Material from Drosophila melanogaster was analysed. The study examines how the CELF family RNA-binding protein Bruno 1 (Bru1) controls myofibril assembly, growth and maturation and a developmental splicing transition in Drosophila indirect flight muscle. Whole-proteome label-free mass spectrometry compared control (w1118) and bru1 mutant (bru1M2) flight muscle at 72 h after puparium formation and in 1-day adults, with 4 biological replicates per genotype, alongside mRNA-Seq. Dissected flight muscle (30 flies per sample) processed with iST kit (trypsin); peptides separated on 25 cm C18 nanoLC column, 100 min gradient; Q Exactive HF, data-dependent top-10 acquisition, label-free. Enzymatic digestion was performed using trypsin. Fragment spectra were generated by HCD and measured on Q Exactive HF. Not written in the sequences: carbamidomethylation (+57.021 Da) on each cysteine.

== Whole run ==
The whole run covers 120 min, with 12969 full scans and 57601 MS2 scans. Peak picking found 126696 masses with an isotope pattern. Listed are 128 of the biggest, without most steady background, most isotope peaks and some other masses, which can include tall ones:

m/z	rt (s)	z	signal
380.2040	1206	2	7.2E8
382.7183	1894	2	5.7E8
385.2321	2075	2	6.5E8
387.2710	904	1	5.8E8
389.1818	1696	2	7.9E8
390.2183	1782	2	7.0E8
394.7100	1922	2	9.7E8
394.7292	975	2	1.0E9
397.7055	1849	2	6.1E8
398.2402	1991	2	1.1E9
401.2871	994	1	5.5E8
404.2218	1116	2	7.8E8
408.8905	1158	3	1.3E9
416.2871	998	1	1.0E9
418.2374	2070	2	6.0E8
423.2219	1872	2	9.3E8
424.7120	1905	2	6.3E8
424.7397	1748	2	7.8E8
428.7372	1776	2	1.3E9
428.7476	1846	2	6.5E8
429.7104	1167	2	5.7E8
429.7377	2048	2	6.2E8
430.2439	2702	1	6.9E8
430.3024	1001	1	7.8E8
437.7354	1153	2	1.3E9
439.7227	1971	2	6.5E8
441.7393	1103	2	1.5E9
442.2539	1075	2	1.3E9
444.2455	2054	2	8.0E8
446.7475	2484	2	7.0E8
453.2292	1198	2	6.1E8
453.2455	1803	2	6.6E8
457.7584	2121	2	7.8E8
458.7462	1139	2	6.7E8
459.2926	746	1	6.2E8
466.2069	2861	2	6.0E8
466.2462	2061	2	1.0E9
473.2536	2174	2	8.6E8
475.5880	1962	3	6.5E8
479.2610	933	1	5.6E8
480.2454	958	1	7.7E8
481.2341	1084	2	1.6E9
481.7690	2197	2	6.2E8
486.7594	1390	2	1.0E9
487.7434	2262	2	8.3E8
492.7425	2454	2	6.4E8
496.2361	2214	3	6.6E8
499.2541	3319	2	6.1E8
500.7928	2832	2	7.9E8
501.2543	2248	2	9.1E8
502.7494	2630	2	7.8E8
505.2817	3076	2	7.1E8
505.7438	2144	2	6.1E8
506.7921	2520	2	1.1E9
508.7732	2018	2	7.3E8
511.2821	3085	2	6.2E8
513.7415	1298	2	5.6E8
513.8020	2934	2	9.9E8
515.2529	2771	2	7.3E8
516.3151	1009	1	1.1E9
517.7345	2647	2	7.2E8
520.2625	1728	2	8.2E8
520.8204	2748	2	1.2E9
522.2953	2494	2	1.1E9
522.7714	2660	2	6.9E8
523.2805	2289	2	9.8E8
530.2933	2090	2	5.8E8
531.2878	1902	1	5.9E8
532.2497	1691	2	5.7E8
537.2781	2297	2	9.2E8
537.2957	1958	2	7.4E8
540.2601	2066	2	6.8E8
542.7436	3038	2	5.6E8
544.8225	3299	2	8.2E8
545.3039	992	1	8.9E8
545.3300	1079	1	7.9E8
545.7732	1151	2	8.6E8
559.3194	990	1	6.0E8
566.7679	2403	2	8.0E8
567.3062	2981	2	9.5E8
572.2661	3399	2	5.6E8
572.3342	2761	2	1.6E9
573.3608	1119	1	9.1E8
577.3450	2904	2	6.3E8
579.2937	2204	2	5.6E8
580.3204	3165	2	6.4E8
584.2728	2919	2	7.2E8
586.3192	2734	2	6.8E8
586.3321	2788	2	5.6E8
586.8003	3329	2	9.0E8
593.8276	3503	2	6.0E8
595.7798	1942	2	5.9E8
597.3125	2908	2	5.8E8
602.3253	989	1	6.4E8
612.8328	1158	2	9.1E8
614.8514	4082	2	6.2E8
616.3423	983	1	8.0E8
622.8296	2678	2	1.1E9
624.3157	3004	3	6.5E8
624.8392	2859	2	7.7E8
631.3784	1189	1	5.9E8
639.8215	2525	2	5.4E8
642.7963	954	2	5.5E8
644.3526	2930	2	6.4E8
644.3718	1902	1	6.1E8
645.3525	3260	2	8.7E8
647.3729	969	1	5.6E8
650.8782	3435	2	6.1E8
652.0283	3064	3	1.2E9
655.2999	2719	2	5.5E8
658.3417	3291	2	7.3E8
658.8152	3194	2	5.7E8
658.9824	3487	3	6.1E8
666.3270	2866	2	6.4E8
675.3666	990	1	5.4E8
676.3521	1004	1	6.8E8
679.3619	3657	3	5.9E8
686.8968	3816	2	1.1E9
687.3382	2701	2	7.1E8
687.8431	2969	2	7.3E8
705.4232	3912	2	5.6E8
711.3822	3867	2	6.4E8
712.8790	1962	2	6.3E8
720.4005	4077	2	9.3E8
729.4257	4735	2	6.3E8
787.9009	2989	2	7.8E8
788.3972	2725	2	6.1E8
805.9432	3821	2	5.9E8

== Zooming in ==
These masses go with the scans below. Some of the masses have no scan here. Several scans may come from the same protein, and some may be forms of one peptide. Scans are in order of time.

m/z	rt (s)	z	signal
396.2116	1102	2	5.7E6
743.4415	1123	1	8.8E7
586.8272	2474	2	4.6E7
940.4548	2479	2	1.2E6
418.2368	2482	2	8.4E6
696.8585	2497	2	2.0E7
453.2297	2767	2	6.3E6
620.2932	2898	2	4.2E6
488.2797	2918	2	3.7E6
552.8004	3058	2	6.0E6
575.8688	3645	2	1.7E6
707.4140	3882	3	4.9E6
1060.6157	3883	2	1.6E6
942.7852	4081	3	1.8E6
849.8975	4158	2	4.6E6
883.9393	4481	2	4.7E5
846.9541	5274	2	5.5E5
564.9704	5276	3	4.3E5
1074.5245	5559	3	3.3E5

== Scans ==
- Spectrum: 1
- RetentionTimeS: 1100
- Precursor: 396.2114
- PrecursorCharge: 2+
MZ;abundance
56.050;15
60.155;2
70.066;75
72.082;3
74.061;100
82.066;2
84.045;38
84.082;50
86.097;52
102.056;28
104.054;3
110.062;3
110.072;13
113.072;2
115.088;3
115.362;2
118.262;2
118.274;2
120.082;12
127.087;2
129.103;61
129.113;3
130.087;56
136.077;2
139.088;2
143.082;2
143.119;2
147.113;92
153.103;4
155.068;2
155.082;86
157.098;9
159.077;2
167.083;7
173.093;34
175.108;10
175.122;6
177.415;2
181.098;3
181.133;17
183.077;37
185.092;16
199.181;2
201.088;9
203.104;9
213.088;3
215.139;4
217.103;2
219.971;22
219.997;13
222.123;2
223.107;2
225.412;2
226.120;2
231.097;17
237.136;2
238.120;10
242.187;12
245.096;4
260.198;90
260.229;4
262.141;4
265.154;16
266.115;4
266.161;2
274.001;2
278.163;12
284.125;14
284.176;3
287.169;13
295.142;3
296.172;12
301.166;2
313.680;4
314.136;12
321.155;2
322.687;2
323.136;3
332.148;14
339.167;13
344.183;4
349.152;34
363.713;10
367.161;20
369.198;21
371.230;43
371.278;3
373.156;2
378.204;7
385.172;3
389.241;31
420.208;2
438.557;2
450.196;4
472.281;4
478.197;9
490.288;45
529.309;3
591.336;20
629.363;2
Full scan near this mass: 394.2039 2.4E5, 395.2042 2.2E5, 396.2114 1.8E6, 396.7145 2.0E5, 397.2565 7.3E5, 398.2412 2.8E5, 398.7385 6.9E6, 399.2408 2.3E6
Fragment ions: y1 +K = 147.113; y2 +L = 260.198; y3 +E = 389.241; y4 +T = 490.288; y5 +T = 591.336; y5++ = 296.172; b2 +EA = 201.088; y1-H2O = 129.103; y1-NH3 = 130.087; y2-H2O = 242.187; y3-H2O = 371.230; y4-H2O = 472.281; y4-NH3++ = 237.136; y5-H2O++ = 287.169; y6-H2O++ = 322.687; b2-H2O = 183.077; b3-H2O = 284.125; b4-H2O = 385.172; a1 = 102.056; a2 = 173.093; int TTE-H2O = 314.136; int TTE = 332.148; int TEL = 344.183; imm. T = 74.061; imm. E-H2O = 84.045; imm. K-NH3 = 84.082; imm. L/I = 86.097
First choice: EATTELK 98%

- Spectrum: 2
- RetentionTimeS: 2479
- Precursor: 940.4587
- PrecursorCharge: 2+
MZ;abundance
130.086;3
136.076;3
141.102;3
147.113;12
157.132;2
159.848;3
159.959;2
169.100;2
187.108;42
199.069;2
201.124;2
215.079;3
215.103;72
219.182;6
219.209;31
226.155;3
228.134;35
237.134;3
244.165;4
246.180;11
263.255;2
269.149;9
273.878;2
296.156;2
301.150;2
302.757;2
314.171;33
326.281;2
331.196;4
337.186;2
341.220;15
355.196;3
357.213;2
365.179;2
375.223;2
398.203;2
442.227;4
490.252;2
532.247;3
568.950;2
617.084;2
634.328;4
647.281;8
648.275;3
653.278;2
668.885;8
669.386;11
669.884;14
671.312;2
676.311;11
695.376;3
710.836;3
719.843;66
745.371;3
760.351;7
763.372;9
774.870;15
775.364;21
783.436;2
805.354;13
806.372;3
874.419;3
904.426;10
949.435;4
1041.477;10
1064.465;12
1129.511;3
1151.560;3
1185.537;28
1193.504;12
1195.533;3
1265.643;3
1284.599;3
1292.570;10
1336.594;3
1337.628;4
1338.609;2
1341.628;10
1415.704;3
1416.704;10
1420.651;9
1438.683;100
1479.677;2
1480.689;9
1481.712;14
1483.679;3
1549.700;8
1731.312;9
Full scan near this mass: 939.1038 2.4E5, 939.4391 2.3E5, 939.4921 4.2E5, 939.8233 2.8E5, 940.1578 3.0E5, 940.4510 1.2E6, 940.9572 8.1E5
Fragment ions: y1 +K = 147.113; y2 +V = 246.180; y3 +E = 375.223; y4 +D = 490.252; y6 +GE = 676.311; y7 +E = 805.354; y8 +V = 904.426; y9 +H = 1041.477; y11 +GS = 1185.537; y12 +V = 1284.599; y13 +G = 1341.628; y13++ = 671.312; y14 +P = 1438.683; y14++ = 719.843; b2 +DV = 215.103; b3 +V = 314.171; b4 +Q = 442.227; b7 +PGV = 695.376; y1-NH3 = 130.086; y3-H2O = 357.213; y14-H2O = 1420.651; y14-H2O++ = 710.836; y15-NH3 = 1549.700; y15-H2O++ = 774.870; y15-NH3++ = 775.364; y17-NH3++ = 874.419; b3-H2O = 296.156; a2 = 187.108; int VQ = 228.134; int HV = 237.134; int GVGS = 301.150; int PGVGS = 398.203
First choice: DVVQPGVGSHVEGEDEVK 99%

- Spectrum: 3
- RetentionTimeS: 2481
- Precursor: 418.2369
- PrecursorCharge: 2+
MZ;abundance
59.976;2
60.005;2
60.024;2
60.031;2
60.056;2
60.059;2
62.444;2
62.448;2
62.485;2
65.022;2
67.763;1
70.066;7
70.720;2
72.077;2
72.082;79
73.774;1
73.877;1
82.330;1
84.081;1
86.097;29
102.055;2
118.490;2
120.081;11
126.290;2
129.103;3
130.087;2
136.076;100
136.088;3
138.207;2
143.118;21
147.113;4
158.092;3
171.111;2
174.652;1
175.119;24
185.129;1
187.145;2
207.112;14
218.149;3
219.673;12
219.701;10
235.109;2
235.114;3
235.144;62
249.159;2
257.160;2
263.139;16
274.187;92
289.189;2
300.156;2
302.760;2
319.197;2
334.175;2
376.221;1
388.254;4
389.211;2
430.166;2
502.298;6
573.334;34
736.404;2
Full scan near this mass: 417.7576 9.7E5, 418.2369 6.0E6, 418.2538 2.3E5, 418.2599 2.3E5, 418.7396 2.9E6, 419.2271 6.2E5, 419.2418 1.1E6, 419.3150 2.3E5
Fragment ions: y1 +R = 175.119; y2 +V = 274.187; y3 +D = 389.211; y4 +I = 502.298; y5 +A = 573.334; y6 +Y = 736.404; b2 +VY = 263.139; b3 +A = 334.175; y1-NH3 = 158.092; y2-NH3 = 257.160; a2 = 235.144; int AI = 185.129; int YA-CO = 207.112; int YA = 235.109; int AID = 300.156; imm. V = 72.082; imm. L/I = 86.097; imm. Y = 136.076
First choice: VYAIDVR 99%

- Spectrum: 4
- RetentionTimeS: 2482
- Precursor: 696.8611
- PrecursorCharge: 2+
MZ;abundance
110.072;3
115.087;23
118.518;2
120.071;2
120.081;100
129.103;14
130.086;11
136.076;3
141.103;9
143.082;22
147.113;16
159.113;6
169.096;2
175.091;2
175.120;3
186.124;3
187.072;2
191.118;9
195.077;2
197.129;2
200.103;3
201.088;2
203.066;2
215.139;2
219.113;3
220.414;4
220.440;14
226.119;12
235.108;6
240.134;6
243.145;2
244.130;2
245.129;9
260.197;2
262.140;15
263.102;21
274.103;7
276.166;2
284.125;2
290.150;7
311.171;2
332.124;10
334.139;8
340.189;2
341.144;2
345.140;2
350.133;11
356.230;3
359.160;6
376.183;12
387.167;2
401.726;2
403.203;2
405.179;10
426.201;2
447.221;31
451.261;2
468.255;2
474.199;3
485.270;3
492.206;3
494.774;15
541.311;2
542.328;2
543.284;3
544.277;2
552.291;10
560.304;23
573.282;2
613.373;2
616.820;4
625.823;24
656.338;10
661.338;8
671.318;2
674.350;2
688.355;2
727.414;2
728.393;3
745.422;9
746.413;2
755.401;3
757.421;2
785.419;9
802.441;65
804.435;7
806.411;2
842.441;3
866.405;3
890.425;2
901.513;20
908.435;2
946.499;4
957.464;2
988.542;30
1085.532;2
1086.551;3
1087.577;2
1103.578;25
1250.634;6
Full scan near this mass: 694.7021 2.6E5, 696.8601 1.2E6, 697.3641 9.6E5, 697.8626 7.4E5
Fragment ions: y1 +K = 147.113; y2 +D = 262.140; y5 +VAQ = 560.304; y9 = 988.542; y9++ = 494.774; b3 +KM[Oxidation]E = 405.179; b5 +QK = 661.338; y1-H2O = 129.103; y1-NH3 = 130.086; y2-H2O = 244.130; y5-NH3 = 543.284; b3-H2O = 387.167; p-NH3++ = 688.355
First choice: KM[Oxidation]EQKATVAQDK 30%; alternatively another sequence or form 70%

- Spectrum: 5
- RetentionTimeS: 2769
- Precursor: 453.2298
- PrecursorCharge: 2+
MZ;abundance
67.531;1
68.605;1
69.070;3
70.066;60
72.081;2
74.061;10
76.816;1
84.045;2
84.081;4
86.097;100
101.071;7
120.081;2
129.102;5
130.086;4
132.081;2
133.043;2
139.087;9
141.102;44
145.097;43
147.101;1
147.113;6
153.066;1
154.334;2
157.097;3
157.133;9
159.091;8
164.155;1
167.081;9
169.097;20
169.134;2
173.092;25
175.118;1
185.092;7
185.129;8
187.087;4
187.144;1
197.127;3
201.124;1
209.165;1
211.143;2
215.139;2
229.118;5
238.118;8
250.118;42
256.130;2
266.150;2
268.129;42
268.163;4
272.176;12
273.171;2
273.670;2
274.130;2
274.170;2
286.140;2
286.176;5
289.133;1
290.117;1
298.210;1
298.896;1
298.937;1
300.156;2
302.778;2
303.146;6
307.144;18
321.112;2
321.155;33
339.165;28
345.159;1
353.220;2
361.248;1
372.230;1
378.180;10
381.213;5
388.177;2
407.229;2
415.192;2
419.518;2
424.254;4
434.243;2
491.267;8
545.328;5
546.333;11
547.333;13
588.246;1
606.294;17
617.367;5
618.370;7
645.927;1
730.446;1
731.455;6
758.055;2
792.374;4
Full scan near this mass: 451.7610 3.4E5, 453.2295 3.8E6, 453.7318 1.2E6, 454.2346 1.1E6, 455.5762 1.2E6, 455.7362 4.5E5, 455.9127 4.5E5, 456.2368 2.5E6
Fragment ions: y1 +K = 147.113; y2 +C = 307.144; y3 +A = 378.180; y4 +L = 491.267; y5 +D = 606.294; y6 +W = 792.374; b3 +IWD = 415.192; y1-H2O = 129.102; y1-NH3 = 130.086; y2-H2O = 289.133; y2-NH3 = 290.117; y6-NH3++ = 388.177; a2 = 272.176; int DLA = 300.156; int LAC = 345.159; imm. K-NH3 = 84.081; imm. L/I = 86.097; imm. C(cam) = 133.043; imm. W = 159.091
First choice: IWDLACK 99%

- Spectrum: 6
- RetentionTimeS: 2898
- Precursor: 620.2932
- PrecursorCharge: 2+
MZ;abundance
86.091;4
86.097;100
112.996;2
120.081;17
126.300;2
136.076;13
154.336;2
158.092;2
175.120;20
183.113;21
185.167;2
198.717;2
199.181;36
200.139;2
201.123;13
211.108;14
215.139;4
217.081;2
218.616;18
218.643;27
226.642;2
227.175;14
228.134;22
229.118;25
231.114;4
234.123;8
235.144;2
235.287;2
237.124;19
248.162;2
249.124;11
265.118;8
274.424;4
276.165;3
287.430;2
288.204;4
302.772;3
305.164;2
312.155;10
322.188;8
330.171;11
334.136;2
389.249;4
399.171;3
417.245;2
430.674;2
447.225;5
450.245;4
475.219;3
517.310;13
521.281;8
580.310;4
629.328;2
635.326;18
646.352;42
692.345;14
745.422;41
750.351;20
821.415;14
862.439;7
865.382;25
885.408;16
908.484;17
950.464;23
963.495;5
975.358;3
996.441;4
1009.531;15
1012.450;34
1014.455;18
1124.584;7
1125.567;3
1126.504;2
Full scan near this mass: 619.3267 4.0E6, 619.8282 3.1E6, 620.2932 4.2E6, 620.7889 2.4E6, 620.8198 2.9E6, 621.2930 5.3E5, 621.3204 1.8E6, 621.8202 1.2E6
Fragment ions: y1 +R = 175.120; y2 +F = 322.188; y3 +Q = 450.245; y4 +A = 521.281; y5 +N = 635.326; y6 +D = 750.351; y7 +D = 865.382; y8 +F = 1012.450; y9 +N = 1126.504; b2 +LN = 228.134; y1-NH3 = 158.092; y2-NH3 = 305.164; b2-NH3 = 211.108; a2 = 200.139; imm. L/I = 86.097; imm. F = 120.081
First choice: LNFDDNAQFR 99%
Further peaks fit a co-eluting peptide: LDTYVEQITR, charge 2, m/z 619.32; its peaks: b2 = 229.118; y2 = 276.165; y3 = 389.249; y4 = 517.310; y5 = 646.352; y6 = 745.422; y7 = 908.484; y8 = 1009.531

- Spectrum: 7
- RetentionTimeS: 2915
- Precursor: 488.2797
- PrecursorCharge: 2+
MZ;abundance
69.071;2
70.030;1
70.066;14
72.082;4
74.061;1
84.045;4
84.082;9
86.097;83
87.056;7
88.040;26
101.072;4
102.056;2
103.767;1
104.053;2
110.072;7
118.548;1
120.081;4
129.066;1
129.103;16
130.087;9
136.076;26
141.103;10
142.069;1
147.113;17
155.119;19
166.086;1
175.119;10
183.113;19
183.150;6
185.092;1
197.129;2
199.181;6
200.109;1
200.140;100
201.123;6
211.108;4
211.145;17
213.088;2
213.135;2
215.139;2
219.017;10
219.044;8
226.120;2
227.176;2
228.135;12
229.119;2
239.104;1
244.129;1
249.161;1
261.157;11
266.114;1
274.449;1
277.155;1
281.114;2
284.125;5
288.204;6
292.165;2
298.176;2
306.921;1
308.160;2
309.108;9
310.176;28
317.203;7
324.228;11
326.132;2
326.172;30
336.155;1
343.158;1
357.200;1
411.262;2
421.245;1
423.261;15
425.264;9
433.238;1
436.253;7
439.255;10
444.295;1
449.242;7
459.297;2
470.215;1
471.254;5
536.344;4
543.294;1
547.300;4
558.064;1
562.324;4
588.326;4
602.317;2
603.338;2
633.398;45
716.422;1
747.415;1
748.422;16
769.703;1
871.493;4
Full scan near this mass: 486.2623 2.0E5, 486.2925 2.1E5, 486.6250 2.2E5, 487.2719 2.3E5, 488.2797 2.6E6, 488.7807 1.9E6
Fragment ions: y1 +K = 147.113; y2 +Y = 310.176; y3 +I = 423.261; y4 +L = 536.344; y5 +P = 633.398; y5++ = 317.203; y6 +D = 748.422; b2 +NI = 228.135; b3 +D = 343.158; y1-H2O = 129.103; y1-NH3 = 130.087; y2-H2O = 292.165; b2-NH3 = 211.108; b3-NH3 = 326.132; a1 = 87.056; a2 = 200.140; int PL-CO = 183.150; int DP-CO = 185.092; int LI-CO = 199.181; int ID-CO = 201.123; int PL = 211.145; int DP = 213.088; int LI = 227.176; int ID = 229.119; int IY-CO = 249.161; int IY = 277.155; int PLI = 324.228; int IDP = 326.172; int IDPL = 439.255; imm. P = 70.066; imm. K-NH3 = 84.082; imm. L/I = 86.097; imm. D = 88.040; imm. Y = 136.076
First choice: NIDPLIYK 99%

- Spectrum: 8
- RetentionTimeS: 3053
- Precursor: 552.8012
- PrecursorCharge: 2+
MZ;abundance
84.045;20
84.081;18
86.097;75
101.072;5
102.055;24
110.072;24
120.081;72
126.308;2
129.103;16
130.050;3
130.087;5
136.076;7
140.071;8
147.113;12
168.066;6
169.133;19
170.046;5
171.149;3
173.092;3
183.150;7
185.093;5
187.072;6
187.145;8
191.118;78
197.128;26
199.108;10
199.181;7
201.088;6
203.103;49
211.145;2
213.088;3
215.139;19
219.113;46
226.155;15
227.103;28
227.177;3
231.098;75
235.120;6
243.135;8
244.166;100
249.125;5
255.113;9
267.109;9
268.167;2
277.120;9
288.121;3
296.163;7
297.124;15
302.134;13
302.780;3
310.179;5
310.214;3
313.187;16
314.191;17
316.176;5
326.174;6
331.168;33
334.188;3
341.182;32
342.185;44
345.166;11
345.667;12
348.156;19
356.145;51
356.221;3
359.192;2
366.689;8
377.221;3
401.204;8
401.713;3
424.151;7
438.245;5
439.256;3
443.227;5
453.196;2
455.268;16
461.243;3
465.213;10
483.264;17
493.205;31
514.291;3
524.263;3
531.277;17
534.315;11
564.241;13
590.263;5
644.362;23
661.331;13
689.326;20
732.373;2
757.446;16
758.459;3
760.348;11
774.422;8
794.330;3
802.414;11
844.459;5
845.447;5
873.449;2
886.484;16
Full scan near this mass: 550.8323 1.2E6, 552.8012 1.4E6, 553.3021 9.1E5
Fragment ions: y1 +K = 147.113; y2 +P = 244.166; y3 +D = 359.192; y5 +TA = 531.277; y6 +L = 644.362; y7 +I = 757.446; y8 +E = 886.484; b2 +AF = 219.113; b3 +E = 348.156; b4 +I = 461.243; y1-H2O = 129.103; y1-NH3 = 130.087; y2-H2O = 226.155; y3-H2O = 341.182; b4-H2O = 443.227; a2 = 191.118; int TAD = 288.121; int EIL = 356.221; int LTAD = 401.204; imm. E-H2O = 84.045; imm. K-NH3 = 84.081; imm. L/I = 86.097; imm. E = 102.055; imm. F = 120.081
First choice: AFEILTADPK 99%

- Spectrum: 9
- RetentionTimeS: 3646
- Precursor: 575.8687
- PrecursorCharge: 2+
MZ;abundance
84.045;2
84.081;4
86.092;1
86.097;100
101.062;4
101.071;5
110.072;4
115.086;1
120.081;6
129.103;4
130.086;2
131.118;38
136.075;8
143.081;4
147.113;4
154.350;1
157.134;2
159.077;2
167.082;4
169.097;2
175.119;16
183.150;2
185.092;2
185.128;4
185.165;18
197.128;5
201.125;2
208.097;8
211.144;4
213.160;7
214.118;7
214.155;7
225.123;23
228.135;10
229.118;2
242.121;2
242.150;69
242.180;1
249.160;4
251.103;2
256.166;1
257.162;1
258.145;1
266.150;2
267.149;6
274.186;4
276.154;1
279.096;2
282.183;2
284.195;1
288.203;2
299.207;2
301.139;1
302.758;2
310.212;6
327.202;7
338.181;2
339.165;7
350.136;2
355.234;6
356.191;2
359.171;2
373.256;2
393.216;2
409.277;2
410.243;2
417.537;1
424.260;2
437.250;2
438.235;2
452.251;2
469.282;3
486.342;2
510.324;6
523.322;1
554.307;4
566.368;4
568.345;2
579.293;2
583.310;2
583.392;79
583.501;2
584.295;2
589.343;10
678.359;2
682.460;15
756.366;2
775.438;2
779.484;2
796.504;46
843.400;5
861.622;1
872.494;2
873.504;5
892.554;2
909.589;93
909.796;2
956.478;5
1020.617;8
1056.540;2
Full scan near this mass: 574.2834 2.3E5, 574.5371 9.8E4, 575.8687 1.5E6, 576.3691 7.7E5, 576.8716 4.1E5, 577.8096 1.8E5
Fragment ions: y1 +R = 175.119; y2 +V = 274.186; y3 +V = 373.256; y4 +L = 486.342; y5 +P = 583.392; y6 +V = 682.460; y7 +N = 796.504; y8 +L = 909.589; b2 +LQ = 242.150; b3 +L = 355.234; b4 +N = 469.282; b5 +V = 568.345; y2-NH3 = 257.162; y5-NH3 = 566.368; y7-NH3 = 779.484; y8-NH3 = 892.554; y9-NH3 = 1020.617; b2-NH3 = 225.123; b4-NH3 = 452.251; a2 = 214.155; int PL-CO = 183.150; int LV-CO = 185.165; int VP = 197.128; int PL = 211.144; int LV = 213.160; int NV = 214.118; int LN = 228.135; int VPL = 310.212; int LNV = 327.202; int QLN = 356.191; imm. Q-NH3 = 84.045; imm. L/I = 86.097; imm. Q = 101.071
First choice: LQLNVPLVVR 99%

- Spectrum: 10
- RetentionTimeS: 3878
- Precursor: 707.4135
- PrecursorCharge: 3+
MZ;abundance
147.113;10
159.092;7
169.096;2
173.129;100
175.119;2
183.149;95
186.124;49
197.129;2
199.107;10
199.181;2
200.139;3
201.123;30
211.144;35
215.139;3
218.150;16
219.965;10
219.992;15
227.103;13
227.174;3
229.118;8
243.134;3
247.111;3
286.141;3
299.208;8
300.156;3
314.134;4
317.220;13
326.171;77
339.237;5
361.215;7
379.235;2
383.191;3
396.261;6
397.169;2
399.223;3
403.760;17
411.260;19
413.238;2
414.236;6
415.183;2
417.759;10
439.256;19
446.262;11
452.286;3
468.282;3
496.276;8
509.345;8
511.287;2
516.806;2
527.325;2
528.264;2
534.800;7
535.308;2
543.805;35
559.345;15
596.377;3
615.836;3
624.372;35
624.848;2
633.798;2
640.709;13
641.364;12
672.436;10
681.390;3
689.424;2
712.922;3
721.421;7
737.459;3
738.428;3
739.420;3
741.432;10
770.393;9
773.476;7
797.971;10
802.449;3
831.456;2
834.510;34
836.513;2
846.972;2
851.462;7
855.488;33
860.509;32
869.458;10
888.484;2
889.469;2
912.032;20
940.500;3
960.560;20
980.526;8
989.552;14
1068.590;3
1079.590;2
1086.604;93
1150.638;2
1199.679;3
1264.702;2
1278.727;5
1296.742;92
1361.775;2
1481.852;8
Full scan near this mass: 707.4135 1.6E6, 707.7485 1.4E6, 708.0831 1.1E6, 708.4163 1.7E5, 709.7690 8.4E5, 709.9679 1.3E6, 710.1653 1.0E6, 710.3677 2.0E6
Fragment ions: y1 +K = 147.113; y2 +A = 218.150; y3 +V = 317.220; y4 +E = 446.262; y5 +L = 559.345; y7 +TL = 773.476; y8 +S = 860.509; y9 +E = 989.552; y10 +P = 1086.604; y10++ = 543.805; y11 +I = 1199.679; y12 +P = 1296.742; y13++ +K = 712.922; y14 +G = 1481.852; y14++ = 741.432; y15++ +I = 797.971; y16++ +D = 855.488; y17++ +L = 912.032; y18++ +P = 960.560; y18+++ = 640.709; b2 +TV = 201.123; b4 +PL = 411.260; y2-H2O = 200.139; y3-H2O = 299.208; y10-H2O = 1068.590; y10-H2O++ = 534.800; y12-H2O = 1278.727; y16-NH3++ = 846.972; a2 = 173.129; int PL-CO = 183.149; int GK = 186.124; int VP = 197.129; int PE-CO = 199.107; int LL-CO = 199.181; int PL = 211.144; int TL = 215.139; int PE = 227.103; int LL = 227.174; int LD = 229.118; int LE = 243.134; int DIG = 286.141; int EVA = 300.156; int PES = 314.134; int PLD = 326.171; int KPI = 339.237; int IGKP = 396.261; int LDIG = 399.223; int LEVA = 413.238; int DIGK = 414.236; int PEST = 415.183; int PLDI = 439.256; int PLDIG = 496.276; int PESTL = 528.264; int PLDIGK = 624.372
First choice: TVPLDIGKPIPESTLLEVAK 99%

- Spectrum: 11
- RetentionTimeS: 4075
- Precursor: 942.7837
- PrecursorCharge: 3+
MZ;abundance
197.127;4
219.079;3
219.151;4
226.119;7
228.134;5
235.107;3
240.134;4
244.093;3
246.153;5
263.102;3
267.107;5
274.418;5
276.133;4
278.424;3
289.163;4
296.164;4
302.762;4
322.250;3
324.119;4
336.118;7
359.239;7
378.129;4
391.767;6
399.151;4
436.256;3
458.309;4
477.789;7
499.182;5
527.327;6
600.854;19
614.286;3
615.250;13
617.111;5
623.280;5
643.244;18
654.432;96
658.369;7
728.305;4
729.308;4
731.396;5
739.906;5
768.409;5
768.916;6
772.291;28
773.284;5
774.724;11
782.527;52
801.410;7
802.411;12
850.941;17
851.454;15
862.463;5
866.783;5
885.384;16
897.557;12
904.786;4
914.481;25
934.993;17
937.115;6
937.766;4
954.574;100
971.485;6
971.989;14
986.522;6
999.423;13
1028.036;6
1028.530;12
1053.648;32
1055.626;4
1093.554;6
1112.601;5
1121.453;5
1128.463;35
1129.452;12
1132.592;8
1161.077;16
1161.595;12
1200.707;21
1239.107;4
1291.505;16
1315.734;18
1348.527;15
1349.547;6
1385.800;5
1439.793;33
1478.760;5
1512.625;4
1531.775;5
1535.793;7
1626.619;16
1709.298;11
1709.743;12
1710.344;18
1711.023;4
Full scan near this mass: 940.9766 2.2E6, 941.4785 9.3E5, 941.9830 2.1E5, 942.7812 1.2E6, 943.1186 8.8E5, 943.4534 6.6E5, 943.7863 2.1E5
Fragment ions: y2 +AR = 246.153; y3 +L = 359.239; y4 +V = 458.309; y6 +PV = 654.432; y7 +K = 782.527; y7++ = 391.767; y8 +D = 897.557; y9 +G = 954.574; y9++ = 477.789; y10 +V = 1053.648; y10++ = 527.327; y11 +F = 1200.707; y11++ = 600.854; y12 +D = 1315.734; y12++ = 658.369; y13++ +Y = 739.906; y14 +G = 1535.793; y14++ = 768.409; y16++ +EY = 914.481; y17++ +N = 971.485; y18++ +L = 1028.036; y20++ +HE = 1161.077; b3 +DDF = 378.129; b5 +QH = 643.244; b6 +E = 772.291; b7 +L = 885.384; b8 +N = 999.423; b9 +E = 1128.463; b10 +Y = 1291.505; b11 +G = 1348.527; b13 +YD = 1626.619; y13-NH3++ = 731.396; a5 = 615.250; p-NH3+++ = 937.115; int PV = 197.127; int LN = 228.134; int DF-CO = 235.107; int NE = 244.093; int DF = 263.102; int HE = 267.107; int FQ = 276.133; int GYD = 336.118; int YGYD = 499.182; y14++ isotope = 768.916; y18++ isotope = 1028.530
First choice: DDFQHELNEYGYDFVGDKPVVLAR 99%

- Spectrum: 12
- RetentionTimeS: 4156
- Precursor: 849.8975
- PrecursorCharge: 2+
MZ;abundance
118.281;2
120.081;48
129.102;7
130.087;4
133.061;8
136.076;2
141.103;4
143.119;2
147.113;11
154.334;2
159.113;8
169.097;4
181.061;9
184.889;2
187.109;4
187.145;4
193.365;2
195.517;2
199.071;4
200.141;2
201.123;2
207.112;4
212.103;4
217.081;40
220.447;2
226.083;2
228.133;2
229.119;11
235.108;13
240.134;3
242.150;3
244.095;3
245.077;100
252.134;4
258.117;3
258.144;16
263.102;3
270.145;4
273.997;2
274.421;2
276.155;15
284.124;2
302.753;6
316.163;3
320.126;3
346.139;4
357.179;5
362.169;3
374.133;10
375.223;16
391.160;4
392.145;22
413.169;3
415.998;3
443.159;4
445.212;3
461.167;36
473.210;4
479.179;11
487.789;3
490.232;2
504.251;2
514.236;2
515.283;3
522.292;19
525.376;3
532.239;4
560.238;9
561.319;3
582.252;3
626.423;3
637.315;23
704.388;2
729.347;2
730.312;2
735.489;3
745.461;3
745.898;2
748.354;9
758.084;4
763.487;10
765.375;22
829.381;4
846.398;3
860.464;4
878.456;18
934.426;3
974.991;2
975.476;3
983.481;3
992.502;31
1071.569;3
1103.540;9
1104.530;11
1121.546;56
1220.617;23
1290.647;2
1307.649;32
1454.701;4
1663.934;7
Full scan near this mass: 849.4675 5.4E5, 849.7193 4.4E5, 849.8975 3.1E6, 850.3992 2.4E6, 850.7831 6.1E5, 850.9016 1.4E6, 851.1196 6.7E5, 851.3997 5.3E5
Fragment ions: y1 +K = 147.113; y2 +E = 276.155; y3 +V = 375.223; y4 +F = 522.292; y5 +D = 637.315; y6 +Q = 765.375; y7 +L = 878.456; y8 +N = 992.502; y9 +E = 1121.546; y10 +V = 1220.617; y11 +S = 1307.649; y12 +F = 1454.701; b2 +DE = 245.077; b3 +F = 392.145; b4 +S = 479.179; b8 = 934.426; y1-H2O = 129.102; y1-NH3 = 130.087; y2-H2O = 258.144; y6-NH3 = 748.354; y8-NH3 = 975.476; y9-H2O = 1103.540; y9-NH3 = 1104.530; b3-H2O = 374.133; b4-H2O = 461.167; b5-H2O = 560.238; a2 = 217.081; int SV-CO = 159.113; int SV-H2O = 169.097; int SV = 187.109; int NL-CO = 200.141; int VE-CO = 201.123; int FS-CO = 207.112; int EN-H2O = 226.083; int NL = 228.133; int VE = 229.119; int FS = 235.108; int LQ = 242.150; int EN = 244.095; int DF = 263.102; int ENL = 357.179; int DFV = 362.169; int QDF = 391.160; int QDFV = 490.232; imm. F = 120.081
First choice: DEFSVENLQDFVEK 99%

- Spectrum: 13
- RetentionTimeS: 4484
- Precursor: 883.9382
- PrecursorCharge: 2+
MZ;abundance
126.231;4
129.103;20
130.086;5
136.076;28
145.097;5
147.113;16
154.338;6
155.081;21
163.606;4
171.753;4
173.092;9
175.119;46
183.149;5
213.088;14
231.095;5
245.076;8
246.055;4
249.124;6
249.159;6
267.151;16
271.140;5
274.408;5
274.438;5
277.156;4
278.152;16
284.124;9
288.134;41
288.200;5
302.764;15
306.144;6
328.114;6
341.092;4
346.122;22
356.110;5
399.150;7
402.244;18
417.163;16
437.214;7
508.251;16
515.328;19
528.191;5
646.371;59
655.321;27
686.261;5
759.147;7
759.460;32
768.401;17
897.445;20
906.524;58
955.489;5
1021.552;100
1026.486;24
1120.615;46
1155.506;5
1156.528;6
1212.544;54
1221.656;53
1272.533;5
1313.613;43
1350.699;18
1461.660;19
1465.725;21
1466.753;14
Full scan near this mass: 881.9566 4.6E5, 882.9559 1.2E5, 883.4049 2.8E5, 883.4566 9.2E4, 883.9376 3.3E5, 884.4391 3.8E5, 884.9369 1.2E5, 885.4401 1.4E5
Fragment ions: y1 +R = 175.119; y2 +L = 288.200; y3 +N = 402.244; y4 +L = 515.328; y5 +M = 646.371; y6 +I = 759.460; y7 +F = 906.524; y8 +D = 1021.552; y9 +V = 1120.615; y10 +T = 1221.656; y11 +E = 1350.699; y12 +D = 1465.725; b2 +AT = 173.092; b4 +ED = 417.163; b2-H2O = 155.081; b3-H2O = 284.124; b4-H2O = 399.150; b5-H2O = 528.191; b13-H2O = 1461.660; a2 = 145.097; int TE-H2O = 213.088; int TE = 231.095; int ED = 245.076; int TED-H2O = 328.114; int TED = 346.122
First choice: ATEDETVDFIMLNLR 99%
Further peaks fit a co-eluting peptide: ASFFTGEEELFAFDR, charge 2, m/z 883.41; its peaks: b3 = 306.144; y3 = 437.214; y4 = 508.251; y5 = 655.321; y6 = 768.401; y7 = 897.445; y8 = 1026.486; y10 = 1212.544

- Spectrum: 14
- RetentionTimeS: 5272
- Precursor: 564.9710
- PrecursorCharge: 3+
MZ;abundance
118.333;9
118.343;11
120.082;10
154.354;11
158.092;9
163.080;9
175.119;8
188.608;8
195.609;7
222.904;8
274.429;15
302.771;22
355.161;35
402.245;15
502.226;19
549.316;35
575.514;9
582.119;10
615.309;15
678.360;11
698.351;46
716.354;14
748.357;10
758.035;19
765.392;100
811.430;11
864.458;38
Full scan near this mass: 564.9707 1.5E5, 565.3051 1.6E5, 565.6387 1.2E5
Fragment ions: y1 +R = 175.119; y3 +LN = 402.245; y4 +F = 549.316; y5 +E = 678.360; y6 +S = 765.392; y7 +V = 864.458; b3 +PQE = 355.161; b4 +F = 502.226; b5 +L = 615.309; b6 +T = 716.354; y1-NH3 = 158.092; y6-NH3 = 748.357; b6-H2O = 698.351; b7-H2O = 811.430; imm. F = 120.082
First choice: PQEFLTIVSEFLNR 99%

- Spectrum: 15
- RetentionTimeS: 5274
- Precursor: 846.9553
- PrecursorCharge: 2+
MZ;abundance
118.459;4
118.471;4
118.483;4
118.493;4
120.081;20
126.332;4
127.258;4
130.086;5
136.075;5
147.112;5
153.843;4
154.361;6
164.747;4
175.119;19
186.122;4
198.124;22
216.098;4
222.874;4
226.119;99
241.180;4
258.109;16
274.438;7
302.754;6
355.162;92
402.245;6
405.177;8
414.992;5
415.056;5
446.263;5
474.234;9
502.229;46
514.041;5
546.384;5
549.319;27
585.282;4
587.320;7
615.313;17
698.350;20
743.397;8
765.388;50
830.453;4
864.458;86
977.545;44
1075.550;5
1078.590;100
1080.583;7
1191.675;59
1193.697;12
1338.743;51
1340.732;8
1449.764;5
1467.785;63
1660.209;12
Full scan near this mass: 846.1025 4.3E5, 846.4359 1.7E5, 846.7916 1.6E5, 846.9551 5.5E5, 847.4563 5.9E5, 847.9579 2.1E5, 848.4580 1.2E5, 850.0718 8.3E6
Same neutral mass as scan 14, in a different charge state and at about the same time. Shared peaks include scan 14's b3, b4, b5, y1, y3, y4, y6 and y7.
Fragment ions: y1 +R = 175.119; y3 +LN = 402.245; y4 +F = 549.319; y6 +SE = 765.388; y7 +V = 864.458; y8 +I = 977.545; y9 +T = 1078.590; y10 +L = 1191.675; y11 +F = 1338.743; y12 +E = 1467.785; b2 +PQ = 226.119; b3 +E = 355.162; b4 +F = 502.229; b5 +L = 615.313; y12-H2O = 1449.764; b6-H2O = 698.350; a2 = 198.124; a4 = 474.234; a5 = 587.320; int QE = 258.109; int QEF = 405.177; imm. F = 120.081
First choice: PQEFLTIVSEFLNR 99%

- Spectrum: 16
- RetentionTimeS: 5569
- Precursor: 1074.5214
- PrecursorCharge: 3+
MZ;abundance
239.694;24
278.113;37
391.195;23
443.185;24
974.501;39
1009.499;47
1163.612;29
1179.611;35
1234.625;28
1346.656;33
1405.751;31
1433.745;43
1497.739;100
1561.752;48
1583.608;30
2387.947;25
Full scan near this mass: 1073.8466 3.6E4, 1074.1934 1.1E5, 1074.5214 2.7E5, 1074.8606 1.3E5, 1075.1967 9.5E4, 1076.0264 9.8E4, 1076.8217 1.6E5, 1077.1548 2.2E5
Fragment ions: y9 = 1009.499; y11 +GL = 1179.611; b2 +YN = 278.113; b3 +L = 391.195
First choice: YNLNYVAMDGNIGCLVNGAGLAM[Oxidation]ATMDIIK isolated at M+3 35%; alternatively YNLNYVAMDGNIGCLVNGAGLAMATM[Oxidation]DIIK isolated at M+3 15%; alternatively another sequence or form 50%

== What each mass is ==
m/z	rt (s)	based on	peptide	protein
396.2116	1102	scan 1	EATTELK	Protein disulfide-isomerase (Q9TWZ1)
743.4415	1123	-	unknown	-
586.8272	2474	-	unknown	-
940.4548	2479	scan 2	DVVQPGVGSHVEGEDEVK	Inx2
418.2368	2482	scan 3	VYAIDVR	sn-1-specific diacylglycerol lipase ABHD11 (C1C597)
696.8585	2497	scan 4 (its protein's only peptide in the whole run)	KM[Oxidation]EQKATVAQDK (only a guess)	FI16743p1 (A1Z8X0), if the peptide is right (rests on one peptide)
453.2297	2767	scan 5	IWDLACK	Rack1
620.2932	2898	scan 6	LNFDDNAQFR	ScsbetaG
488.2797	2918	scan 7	NIDPLIYK	Inx2
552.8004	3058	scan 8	AFEILTADPK	ScsbetaG
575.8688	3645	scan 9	LQLNVPLVVR	ScsbetaG
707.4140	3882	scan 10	TVPLDIGKPIPESTLLEVAK	ScsbetaG
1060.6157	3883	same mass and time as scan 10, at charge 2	TVPLDIGKPIPESTLLEVAK	ScsbetaG
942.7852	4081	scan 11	DDFQHELNEYGYDFVGDKPVVLAR	Protein disulfide-isomerase (Q9TWZ1)
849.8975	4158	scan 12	DEFSVENLQDFVEK	Protein disulfide-isomerase (Q9TWZ1)
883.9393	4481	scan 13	ATEDETVDFIMLNLR	sn-1-specific diacylglycerol lipase ABHD11 (C1C597)
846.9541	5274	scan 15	PQEFLTIVSEFLNR	sn-1-specific diacylglycerol lipase ABHD11 (C1C597)
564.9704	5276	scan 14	PQEFLTIVSEFLNR	sn-1-specific diacylglycerol lipase ABHD11 (C1C597)
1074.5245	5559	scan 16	YNLNYVAMDGNIGCLVNGAGLAM[Oxidation]ATMDIIK isolated at M+3 (only a guess)	ScsbetaG, if the peptide is right

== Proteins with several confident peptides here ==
- Scans 1, 11 and 12: 3 peptides of Protein disulfide-isomerase (Q9TWZ1). These scans cover residues 296-319, 330-343 and 470-476 of its 489 residues.
- Scans 2 and 7: 2 peptides of Innexin inx2 (Inx2, Q9V427). These scans cover residues 87-104 and 336-343 of its 367 residues.
- Scans 3, 13, 14 and 15: 3 peptides of sn-1-specific diacylglycerol lipase ABHD11 (CG2059-RA, C1C597). These scans cover residues 85-91, 198-212 and 295-308 of its 310 residues.
- Scans 6, 8, 9 and 10: 4 peptides of Succinate--CoA ligase [GDP-forming] subunit beta, mitochondrial (ScsbetaG, Q9V470). These scans cover residues 175-194, 245-254, 331-340 and 369-378 of its 416 residues. Scan 16 may belong here too.